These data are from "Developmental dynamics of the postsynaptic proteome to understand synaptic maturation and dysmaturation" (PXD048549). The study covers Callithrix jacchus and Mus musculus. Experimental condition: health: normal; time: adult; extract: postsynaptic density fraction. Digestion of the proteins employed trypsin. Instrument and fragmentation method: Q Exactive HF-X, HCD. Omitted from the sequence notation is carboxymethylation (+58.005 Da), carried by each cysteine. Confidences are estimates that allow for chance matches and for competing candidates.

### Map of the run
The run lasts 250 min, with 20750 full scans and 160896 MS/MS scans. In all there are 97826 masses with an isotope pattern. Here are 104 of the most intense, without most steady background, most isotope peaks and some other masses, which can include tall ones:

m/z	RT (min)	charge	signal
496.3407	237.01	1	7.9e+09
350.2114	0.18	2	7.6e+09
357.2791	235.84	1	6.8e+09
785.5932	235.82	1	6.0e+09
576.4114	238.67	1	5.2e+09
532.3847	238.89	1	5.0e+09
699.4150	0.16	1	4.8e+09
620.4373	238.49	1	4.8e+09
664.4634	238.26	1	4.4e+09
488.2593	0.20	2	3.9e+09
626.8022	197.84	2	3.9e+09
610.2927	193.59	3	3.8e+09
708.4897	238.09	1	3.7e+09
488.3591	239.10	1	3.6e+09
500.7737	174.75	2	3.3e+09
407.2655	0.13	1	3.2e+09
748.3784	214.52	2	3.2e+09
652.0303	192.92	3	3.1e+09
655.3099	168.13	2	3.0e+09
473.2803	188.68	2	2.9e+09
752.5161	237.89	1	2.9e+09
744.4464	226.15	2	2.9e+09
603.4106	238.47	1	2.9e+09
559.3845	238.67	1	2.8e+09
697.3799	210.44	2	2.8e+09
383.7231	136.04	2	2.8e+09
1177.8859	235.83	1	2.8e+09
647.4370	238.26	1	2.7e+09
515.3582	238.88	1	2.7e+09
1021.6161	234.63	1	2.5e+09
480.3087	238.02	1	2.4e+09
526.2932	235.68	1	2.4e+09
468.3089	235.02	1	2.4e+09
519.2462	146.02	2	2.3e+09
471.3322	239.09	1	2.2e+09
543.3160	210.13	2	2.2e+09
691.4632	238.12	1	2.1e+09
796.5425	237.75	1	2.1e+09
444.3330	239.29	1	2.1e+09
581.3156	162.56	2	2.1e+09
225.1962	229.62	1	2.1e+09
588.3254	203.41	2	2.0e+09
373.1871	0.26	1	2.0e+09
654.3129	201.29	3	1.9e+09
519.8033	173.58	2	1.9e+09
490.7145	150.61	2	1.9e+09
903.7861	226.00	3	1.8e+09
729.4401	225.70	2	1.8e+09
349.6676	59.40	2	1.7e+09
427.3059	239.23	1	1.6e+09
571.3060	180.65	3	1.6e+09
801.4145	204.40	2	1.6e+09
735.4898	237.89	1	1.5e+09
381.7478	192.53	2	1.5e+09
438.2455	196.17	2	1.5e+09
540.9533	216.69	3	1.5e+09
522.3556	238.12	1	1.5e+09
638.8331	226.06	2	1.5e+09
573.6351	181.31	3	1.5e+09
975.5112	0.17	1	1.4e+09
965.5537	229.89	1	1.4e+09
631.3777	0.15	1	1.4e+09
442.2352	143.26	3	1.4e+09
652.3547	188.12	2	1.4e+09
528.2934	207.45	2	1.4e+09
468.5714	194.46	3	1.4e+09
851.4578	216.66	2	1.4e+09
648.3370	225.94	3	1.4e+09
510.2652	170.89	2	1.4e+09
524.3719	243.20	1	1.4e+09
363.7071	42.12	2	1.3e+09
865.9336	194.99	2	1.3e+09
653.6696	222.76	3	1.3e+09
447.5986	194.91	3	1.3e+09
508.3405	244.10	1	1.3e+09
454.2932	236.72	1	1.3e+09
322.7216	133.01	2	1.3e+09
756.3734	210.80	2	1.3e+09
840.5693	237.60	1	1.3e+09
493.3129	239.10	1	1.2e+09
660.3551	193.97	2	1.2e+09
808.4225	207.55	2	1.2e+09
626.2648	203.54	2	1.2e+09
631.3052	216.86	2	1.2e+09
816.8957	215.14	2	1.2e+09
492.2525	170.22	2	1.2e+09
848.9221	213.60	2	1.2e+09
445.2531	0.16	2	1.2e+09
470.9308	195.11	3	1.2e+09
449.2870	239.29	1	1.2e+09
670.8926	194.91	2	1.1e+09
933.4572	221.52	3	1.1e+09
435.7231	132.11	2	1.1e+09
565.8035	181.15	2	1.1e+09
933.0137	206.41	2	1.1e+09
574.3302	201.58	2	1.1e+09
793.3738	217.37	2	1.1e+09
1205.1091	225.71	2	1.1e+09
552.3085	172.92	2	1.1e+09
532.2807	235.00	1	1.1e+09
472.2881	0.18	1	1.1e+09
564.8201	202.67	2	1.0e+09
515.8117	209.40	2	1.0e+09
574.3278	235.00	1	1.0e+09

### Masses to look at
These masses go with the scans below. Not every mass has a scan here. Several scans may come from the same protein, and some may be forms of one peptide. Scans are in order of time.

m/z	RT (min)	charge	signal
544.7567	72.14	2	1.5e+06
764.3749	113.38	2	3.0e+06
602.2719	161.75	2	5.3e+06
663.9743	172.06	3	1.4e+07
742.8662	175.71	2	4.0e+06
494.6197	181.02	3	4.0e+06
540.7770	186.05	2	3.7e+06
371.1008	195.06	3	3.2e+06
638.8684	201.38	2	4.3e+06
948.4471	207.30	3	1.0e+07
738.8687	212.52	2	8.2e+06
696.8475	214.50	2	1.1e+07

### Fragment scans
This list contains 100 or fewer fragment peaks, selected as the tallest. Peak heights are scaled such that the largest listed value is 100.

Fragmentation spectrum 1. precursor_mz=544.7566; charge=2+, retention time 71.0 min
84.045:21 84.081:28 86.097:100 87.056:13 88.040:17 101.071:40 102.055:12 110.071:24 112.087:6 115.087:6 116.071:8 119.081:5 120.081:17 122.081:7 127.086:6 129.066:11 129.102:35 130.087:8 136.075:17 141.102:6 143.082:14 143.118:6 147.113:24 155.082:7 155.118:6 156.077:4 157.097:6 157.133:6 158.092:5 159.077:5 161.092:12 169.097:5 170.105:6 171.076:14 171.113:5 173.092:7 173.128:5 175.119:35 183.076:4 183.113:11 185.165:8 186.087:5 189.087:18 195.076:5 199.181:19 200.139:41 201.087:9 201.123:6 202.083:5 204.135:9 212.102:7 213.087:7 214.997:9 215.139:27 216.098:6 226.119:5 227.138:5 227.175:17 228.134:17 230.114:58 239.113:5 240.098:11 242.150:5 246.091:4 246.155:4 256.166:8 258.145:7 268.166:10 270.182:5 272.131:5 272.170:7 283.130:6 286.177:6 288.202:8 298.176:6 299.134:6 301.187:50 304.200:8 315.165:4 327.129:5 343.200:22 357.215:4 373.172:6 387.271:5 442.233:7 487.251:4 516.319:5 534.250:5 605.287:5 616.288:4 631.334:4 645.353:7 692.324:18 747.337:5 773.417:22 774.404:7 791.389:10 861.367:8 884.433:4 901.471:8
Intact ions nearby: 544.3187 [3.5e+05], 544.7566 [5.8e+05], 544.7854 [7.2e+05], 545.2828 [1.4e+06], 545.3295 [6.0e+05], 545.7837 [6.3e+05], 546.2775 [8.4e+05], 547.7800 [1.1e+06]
Best candidate: NLNMEADPGK (confident)
Source protein: Basigin (BSG, F7HIJ3)
Peak identities: 86.10 is imm(L/I), 301.19 is y3, 200.14 is a2, 129.10 is y1-H2O, 84.08 is imm(K-NH3), 147.11 is y1, 84.05 is imm(E-H2O), 88.04 is imm(D), 228.13 is b2, 87.06 is a1, 102.06 is imm(E), 204.14 is y2, 130.09 is y1-NH3, 861.37 is y8, 747.34 is y7, 616.29 is y6, 487.25 is y5

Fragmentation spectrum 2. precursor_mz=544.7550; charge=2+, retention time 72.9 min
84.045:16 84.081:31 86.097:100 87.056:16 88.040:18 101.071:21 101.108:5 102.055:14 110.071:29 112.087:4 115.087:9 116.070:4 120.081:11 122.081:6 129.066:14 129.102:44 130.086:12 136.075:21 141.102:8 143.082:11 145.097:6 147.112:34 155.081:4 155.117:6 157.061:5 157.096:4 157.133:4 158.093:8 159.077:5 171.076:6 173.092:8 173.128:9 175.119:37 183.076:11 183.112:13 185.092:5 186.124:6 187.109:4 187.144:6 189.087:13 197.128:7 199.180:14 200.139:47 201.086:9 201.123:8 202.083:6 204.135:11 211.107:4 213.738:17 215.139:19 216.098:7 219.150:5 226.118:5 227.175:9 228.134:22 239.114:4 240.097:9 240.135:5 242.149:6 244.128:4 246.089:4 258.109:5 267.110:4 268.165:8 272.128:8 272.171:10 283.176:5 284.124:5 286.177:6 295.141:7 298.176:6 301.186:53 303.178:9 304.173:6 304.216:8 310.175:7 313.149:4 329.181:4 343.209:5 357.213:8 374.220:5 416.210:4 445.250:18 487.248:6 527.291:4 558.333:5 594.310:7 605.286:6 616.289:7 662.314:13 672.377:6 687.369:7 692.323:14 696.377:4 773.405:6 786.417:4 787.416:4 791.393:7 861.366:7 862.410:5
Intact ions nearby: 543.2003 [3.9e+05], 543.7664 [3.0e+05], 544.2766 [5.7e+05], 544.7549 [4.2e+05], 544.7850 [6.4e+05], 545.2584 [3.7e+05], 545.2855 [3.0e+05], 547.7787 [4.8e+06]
Same precursor as scan 1, but 2 min later. The peaks in common include that scan's b2, y1, y2, y3, y5, y6 and y8.
Best candidate: NLNMEADPGK (confident)
Source protein: Basigin (BSG, F7HIJ3)
Peak identities: 86.10 is imm(L/I), 301.19 is y3, 200.14 is a2, 129.10 is y1-H2O, 147.11 is y1, 84.08 is imm(K-NH3), 228.13 is b2, 88.04 is imm(D), 87.06 is a1, 84.05 is imm(E-H2O), 102.06 is imm(E), 130.09 is y1-NH3, 204.14 is y2, 616.29 is y6, 861.37 is y8, 186.12 is y2-H2O, 487.25 is y5, 283.18 is y3-H2O, 101.11 is imm(K), 284.12 is int(ADP), 244.13 is y5++, 211.11 is b2-NH3, 416.21 is y4, 187.11 is y2-NH3

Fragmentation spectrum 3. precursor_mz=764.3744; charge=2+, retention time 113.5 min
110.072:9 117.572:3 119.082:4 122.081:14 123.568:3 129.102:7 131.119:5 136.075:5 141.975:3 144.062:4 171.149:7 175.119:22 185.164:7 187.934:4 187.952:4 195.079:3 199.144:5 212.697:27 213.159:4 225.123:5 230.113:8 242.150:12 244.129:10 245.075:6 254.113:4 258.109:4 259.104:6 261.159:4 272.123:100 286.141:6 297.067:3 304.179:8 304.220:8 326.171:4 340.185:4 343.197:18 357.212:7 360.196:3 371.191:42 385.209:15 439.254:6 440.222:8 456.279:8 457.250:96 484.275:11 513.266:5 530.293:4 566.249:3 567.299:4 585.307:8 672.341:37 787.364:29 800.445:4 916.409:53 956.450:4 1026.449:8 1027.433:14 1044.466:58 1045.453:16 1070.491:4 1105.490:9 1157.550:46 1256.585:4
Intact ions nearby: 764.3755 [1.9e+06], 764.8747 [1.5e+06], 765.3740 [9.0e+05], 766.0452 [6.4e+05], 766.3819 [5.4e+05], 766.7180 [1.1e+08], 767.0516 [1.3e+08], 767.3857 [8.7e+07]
Best candidate: GDVVLQEDSQPGQR (confident)
Source protein: Basigin (BSG, F7HIJ3)
Peak identities: 272.12 is b3, 457.25 is y4, 1044.47 is y9, 916.41 is y8, 1157.55 is y10, 371.19 is b4, 672.34 is y6, 787.36 is y7, 175.12 is y1, 343.20 is a4, 1027.43 is y9-NH3, 242.15 is int(LQ), 484.28 is b5, 244.13 is a3, 456.28 is a5, 1026.45 is y9-H2O, 440.22 is y4-NH3, 230.11 is int(QE-CO), 585.31 is y5, 185.16 is int(VL-CO), 171.15 is int(VV-CO), 245.08 is int(ED), 199.14 is int(VV), 258.11 is int(QE), 254.11 is b3-H2O, 213.16 is int(VL), 360.20 is y3

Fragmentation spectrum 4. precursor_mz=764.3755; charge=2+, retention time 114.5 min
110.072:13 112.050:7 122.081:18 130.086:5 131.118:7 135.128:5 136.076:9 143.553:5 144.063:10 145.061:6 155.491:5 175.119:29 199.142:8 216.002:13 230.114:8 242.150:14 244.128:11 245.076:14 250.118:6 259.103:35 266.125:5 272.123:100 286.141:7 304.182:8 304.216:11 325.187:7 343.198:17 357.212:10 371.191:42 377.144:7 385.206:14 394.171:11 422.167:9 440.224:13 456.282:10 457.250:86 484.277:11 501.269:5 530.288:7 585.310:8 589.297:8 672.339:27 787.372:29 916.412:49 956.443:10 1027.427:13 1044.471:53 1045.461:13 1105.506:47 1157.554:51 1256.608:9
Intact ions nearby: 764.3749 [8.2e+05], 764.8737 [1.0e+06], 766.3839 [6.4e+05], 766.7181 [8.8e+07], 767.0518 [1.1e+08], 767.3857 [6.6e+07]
Same precursor as scan 3. The peaks in common include scan 3's y1, y4, y5, y6, y7, y8, y9 and y10.
Best candidate: GDVVLQEDSQPGQR (confident)
Source protein: Basigin (BSG, F7HIJ3)
Peak identities: 272.12 is b3, 457.25 is y4, 1044.47 is y9, 1157.55 is y10, 916.41 is y8, 371.19 is b4, 787.37 is y7, 175.12 is y1, 672.34 is y6, 343.20 is a4, 245.08 is int(ED), 242.15 is int(LQ), 440.22 is y4-NH3, 484.28 is b5, 244.13 is a3, 456.28 is a5, 1256.61 is y11, 585.31 is y5, 199.14 is int(VV), 145.06 is a2

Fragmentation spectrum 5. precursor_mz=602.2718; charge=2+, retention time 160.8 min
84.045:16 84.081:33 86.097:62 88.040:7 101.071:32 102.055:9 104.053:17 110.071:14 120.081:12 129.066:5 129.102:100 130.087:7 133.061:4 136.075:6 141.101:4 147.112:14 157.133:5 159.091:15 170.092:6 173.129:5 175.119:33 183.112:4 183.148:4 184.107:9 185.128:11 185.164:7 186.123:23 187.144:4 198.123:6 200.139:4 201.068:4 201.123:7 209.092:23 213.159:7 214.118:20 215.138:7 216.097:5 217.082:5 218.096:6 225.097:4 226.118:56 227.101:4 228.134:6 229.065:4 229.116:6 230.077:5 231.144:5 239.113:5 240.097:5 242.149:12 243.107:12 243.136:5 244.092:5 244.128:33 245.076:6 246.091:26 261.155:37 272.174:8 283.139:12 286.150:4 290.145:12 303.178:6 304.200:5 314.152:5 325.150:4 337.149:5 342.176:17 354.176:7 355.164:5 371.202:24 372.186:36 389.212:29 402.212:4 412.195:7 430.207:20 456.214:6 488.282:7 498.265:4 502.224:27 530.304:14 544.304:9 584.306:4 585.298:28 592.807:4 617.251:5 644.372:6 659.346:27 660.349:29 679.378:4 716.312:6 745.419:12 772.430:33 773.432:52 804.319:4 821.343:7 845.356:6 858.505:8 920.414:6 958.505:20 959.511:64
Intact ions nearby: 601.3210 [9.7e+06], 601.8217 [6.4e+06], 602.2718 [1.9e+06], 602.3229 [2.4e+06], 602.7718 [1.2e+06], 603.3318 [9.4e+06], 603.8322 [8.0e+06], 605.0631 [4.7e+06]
Best candidate: MNLEVDPDDR (fairly confident)
Source protein: Basigin (BSG, F7HIJ3)
Peak identities: 86.10 is imm(L/I), 175.12 is y1, 502.22 is y4, 246.09 is b2, 104.05 is imm(M), 84.05 is imm(E-H2O), 290.15 is y2, 102.06 is imm(E), 88.04 is imm(D), 845.36 is y7, 716.31 is y6, 218.10 is a2, 617.25 is y5, 229.07 is b2-NH3

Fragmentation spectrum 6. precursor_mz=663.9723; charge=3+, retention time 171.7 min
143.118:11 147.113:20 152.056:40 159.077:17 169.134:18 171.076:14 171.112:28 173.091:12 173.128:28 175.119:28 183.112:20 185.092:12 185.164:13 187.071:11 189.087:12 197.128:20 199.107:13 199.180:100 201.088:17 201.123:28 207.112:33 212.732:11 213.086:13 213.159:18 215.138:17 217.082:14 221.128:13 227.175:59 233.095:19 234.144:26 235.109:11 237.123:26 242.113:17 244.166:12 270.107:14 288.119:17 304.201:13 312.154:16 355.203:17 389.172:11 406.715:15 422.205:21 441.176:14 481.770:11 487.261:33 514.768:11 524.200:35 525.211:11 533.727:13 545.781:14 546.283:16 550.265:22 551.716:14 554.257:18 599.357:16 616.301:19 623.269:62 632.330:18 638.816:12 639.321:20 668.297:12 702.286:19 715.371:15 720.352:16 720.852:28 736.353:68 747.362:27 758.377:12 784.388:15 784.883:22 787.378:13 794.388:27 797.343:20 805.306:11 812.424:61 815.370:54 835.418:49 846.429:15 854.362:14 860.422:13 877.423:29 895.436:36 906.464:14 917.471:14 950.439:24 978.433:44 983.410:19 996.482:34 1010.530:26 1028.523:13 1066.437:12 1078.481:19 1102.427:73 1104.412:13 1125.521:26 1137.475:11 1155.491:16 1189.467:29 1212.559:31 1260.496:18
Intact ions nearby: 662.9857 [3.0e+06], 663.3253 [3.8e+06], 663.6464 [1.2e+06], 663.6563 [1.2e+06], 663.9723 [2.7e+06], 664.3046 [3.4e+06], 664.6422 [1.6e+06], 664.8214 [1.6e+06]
Best candidate: SSEHINEGETAVLVCESK (confident)
Source protein: Basigin (BSG, F7HIJ3)
Peak identities: 736.35 is y6, 623.27 is y5, 835.42 is y7, 524.20 is y4, 234.14 is y2, 147.11 is y1, 797.34 is b7, 983.41 is b9, 554.26 is b5, 1155.49 is b11, 906.46 is y8, 441.18 is b4, 854.36 is b8, 533.73 is b10-H2O++, 668.30 is b6, 173.09 is y3-H2O++, 1066.44 is b10-H2O, 1137.48 is b11-H2O

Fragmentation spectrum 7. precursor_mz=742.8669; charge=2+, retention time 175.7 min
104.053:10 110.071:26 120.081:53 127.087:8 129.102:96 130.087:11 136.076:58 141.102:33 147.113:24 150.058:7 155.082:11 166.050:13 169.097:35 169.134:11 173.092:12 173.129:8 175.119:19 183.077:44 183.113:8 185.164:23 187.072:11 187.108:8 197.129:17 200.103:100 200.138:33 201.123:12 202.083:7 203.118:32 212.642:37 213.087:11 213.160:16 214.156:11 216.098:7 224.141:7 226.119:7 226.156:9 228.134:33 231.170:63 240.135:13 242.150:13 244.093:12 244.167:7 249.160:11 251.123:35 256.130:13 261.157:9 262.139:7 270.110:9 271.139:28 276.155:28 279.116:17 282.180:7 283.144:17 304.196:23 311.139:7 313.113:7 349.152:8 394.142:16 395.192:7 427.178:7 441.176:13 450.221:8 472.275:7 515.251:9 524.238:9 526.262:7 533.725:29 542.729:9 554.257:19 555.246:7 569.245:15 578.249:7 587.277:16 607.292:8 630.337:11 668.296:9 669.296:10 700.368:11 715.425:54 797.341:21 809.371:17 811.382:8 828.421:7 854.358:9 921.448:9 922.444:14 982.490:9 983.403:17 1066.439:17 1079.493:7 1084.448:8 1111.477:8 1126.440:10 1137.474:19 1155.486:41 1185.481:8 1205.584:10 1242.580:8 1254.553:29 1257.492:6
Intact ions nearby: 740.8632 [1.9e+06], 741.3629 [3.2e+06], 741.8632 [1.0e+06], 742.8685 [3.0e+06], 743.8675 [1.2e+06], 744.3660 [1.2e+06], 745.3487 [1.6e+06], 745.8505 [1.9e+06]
Compared with scan 6, this peptide measures about 505.18 Da lighter. Recurring here: scan 6's b4, b5, b6, b7, b8, b9 and b11. Moved by the same mass: scan 6's y6 to 231.17 (y2 here).
Best candidate: SSEHINEGETAVLV (confident)
Source protein: Basigin (BSG, F7HIJ3)
Peak identities: 231.17 is y2, 1155.49 is b11, 1254.55 is b12, 533.73 is b10-H2O++, 110.07 is imm(H), 797.34 is b7, 1137.47 is b11-H2O, 554.26 is b5, 983.40 is b9, 1066.44 is b10-H2O, 213.16 is y2-H2O, 569.25 is b11-H2O++, 441.18 is b4, 668.30 is b6, 542.73 is b10++, 854.36 is b8, 1084.45 is b10, 526.26 is a5, 578.25 is b11++

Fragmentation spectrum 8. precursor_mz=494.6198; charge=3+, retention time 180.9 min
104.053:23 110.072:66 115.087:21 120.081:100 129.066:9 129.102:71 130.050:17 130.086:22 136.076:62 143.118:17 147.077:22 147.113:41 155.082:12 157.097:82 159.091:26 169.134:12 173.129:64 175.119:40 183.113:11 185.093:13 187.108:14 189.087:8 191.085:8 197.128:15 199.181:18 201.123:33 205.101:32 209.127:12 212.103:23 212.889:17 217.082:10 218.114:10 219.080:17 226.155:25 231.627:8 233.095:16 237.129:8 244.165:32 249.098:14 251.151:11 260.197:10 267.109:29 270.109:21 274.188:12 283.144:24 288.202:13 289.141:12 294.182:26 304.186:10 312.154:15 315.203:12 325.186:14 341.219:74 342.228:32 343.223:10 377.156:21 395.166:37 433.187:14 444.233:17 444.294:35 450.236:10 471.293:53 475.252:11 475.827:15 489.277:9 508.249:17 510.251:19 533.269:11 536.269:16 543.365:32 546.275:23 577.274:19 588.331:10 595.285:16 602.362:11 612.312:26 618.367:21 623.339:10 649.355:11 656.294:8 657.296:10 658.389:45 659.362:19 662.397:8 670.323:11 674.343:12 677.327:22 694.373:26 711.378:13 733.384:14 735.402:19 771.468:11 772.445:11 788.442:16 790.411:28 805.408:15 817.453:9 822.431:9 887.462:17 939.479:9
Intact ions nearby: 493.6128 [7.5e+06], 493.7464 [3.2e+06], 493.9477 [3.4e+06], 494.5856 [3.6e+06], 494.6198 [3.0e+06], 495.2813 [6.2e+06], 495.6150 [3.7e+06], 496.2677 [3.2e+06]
Best candidate: RKPDDVLDVGVLR (fairly confident)
Source protein: Basigin (BSG, F7HIJ3)
Peak identities: 658.39 is y6, 175.12 is y1, 444.29 is y4, 543.37 is y5, 612.31 is b5, 595.29 is b5-NH3, 711.38 is b6, 288.20 is y2, 771.47 is y7, 939.48 is b8

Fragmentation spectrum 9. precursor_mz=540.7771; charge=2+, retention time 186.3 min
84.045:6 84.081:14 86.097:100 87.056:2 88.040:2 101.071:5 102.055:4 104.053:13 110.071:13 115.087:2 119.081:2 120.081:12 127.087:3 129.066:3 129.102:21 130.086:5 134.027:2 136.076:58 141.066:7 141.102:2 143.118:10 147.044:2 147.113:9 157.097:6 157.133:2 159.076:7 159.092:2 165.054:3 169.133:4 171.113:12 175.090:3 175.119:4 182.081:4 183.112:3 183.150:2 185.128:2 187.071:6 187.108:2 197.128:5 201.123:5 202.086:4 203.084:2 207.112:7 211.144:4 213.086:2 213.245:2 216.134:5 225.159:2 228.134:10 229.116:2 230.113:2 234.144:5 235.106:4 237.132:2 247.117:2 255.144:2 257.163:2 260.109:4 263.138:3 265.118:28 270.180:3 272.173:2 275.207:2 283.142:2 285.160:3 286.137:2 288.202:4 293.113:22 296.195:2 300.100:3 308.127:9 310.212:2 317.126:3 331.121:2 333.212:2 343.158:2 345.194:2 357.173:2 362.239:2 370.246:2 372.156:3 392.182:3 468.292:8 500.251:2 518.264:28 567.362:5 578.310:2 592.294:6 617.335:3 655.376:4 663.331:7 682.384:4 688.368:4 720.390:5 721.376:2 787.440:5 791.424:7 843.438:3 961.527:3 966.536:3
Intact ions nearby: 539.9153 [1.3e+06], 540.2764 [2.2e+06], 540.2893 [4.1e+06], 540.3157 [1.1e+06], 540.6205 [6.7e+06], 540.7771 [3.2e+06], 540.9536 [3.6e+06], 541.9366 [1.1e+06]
Best candidate: YEVAVPLCK picked at isotope +1 (confident)
Source protein: Kinesin light chain (KLC1, F6X733) (or a close relative)
Peak identities: 86.10 is imm(L/I), 136.08 is imm(Y), 265.12 is a2, 518.26 is y4, 293.11 is b2, 129.10 is y1-H2O, 84.08 is imm(K-NH3), 171.11 is int(VA), 143.12 is int(VA-CO), 308.13 is y2, 147.11 is y1, 84.05 is imm(E-H2O), 787.44 is y7, 130.09 is y1-NH3, 197.13 is int(VP), 688.37 is y6, 102.06 is imm(E), 169.13 is int(VP-CO), 211.14 is int(PL), 617.34 is y5, 372.16 is int(PLC), 270.18 is int(VAV), 392.18 is b3, 183.15 is int(PL-CO), 310.21 is int(VPL), 500.25 is y4-H2O

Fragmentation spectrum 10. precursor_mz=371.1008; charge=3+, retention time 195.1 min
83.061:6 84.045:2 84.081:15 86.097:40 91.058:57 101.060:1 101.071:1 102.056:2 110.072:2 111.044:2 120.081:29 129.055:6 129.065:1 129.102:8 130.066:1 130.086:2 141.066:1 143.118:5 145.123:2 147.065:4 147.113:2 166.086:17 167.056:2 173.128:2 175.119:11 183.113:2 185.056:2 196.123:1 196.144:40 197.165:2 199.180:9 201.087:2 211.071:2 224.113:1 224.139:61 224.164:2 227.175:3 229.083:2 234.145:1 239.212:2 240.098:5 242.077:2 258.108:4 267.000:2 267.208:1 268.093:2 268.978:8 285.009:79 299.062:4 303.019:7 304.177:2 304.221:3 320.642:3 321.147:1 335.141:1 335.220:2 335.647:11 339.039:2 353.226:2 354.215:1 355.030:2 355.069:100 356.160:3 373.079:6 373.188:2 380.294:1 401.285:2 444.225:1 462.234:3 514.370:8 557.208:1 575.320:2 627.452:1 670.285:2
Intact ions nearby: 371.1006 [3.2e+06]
Best candidate: unassigned

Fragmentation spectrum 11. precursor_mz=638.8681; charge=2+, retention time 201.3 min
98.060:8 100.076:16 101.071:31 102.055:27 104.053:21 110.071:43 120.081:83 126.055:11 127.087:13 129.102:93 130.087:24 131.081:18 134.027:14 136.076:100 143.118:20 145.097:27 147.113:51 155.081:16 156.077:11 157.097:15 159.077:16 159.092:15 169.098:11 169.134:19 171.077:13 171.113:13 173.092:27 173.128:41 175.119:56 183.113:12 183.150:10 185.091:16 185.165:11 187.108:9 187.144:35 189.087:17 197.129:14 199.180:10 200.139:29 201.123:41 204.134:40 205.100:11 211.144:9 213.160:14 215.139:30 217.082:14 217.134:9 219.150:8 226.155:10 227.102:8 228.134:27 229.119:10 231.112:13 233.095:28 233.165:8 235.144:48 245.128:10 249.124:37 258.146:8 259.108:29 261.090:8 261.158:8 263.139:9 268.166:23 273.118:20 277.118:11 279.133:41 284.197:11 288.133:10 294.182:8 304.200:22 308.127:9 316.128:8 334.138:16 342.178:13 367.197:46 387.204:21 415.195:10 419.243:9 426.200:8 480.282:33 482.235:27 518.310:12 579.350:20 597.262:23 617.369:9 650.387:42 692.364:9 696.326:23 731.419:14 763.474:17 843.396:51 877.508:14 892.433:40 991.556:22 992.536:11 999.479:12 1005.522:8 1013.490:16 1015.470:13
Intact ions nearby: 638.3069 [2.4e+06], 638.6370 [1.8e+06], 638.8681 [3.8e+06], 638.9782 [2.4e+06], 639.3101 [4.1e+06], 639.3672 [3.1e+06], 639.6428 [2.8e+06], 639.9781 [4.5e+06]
Best candidate: ATLNNLAVLYGK (confident)
Source protein: Kinesin light chain (KLC1, F6X733) (or a close relative)
Peak identities: 136.08 is imm(Y), 129.10 is y1-H2O, 147.11 is y1, 367.20 is y3, 650.39 is y6, 204.13 is y2, 480.28 is y4, 145.10 is a2, 173.09 is b2, 130.09 is y1-NH3, 268.17 is b3-H2O, 991.56 is y9, 579.35 is y5, 763.47 is y7, 155.08 is b2-H2O, 877.51 is y8, 342.18 is int(LNN), 284.20 is int(LAV), 187.11 is y2-NH3

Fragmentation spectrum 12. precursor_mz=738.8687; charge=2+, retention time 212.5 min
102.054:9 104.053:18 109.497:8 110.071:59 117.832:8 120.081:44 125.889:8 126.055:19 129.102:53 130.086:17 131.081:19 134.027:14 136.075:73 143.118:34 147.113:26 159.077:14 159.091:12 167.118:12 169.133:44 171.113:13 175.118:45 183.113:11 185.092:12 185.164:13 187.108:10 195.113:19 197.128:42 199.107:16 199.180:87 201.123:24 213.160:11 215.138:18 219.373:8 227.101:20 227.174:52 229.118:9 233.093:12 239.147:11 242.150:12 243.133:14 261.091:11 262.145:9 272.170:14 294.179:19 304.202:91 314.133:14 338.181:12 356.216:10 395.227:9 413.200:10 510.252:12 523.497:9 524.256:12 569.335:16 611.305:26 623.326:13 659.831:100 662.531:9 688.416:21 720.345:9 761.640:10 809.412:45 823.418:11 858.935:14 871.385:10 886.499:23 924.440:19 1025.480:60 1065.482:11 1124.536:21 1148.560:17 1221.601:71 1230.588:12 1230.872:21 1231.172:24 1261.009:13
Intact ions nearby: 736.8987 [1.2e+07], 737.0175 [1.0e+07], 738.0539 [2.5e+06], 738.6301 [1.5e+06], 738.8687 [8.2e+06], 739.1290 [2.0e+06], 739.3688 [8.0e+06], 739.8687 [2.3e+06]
Best candidate: SAPPVTDWVWYR (confident)
Source protein: Basigin (BSG, F7HIJ3)
Peak identities: 659.83 is y10++, 136.08 is imm(Y), 1221.60 is y9, 1025.48 is y7, 175.12 is y1, 809.41 is y5, 611.31 is y9++, 1124.54 is y8, 294.18 is int(PPV), 131.08 is a2, 924.44 is y6, 159.08 is b2, 623.33 is y4, 159.09 is imm(W), 510.25 is int(PPVTD), 524.26 is y3, 338.18 is y2, 413.20 is int(PVTD), 395.23 is int(PPVT)

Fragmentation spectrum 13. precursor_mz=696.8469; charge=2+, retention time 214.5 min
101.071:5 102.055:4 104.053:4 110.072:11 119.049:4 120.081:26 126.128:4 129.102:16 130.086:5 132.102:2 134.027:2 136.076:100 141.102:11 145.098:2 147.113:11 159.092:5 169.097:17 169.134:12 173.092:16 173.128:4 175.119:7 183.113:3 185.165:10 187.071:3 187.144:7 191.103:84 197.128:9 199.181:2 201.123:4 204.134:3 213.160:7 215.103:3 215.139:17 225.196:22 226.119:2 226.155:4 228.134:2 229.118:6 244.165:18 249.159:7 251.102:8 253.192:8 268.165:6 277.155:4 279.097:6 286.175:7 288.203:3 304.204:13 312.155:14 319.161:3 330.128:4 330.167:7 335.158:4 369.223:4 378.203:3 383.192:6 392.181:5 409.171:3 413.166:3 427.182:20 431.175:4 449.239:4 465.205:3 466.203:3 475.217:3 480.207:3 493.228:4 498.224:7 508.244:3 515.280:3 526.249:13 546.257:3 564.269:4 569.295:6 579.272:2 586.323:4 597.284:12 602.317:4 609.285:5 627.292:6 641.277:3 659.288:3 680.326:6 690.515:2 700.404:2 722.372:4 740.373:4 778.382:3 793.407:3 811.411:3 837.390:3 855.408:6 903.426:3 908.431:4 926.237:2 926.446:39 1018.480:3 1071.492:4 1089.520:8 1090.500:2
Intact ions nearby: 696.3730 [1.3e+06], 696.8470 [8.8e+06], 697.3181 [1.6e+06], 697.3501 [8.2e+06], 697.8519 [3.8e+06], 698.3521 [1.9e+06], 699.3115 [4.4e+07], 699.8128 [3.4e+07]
Best candidate: unassigned

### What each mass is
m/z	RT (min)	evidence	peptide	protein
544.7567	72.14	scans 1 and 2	NLNMEADPGK	BSG
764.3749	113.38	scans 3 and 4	GDVVLQEDSQPGQR	BSG
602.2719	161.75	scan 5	MNLEVDPDDR	BSG
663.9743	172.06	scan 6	SSEHINEGETAVLVCESK	BSG
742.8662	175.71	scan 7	SSEHINEGETAVLV	BSG
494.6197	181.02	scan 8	RKPDDVLDVGVLR	BSG
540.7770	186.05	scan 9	YEVAVPLCK picked at isotope +1	KLC1 (or a close relative)
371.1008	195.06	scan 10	no label	-
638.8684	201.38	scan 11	ATLNNLAVLYGK	KLC1 (or a close relative)
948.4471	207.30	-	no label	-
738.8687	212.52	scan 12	SAPPVTDWVWYR	BSG
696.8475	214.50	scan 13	no label	-

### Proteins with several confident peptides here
- Scans 1, 2, 3, 4, 5, 6, 7, 8 and 12: 7 peptides of Basigin (BSG, F7HIJ3). These scans cover residues 174-197, 228-257, 289-298 and 349-361 of its 390 residues.
- Scans 9 and 11: 2 peptides of Kinesin light chain (KLC1, F6X733). These scans cover residues 229-237 and 298-309 of its 713 residues. Each could also come from a close relative.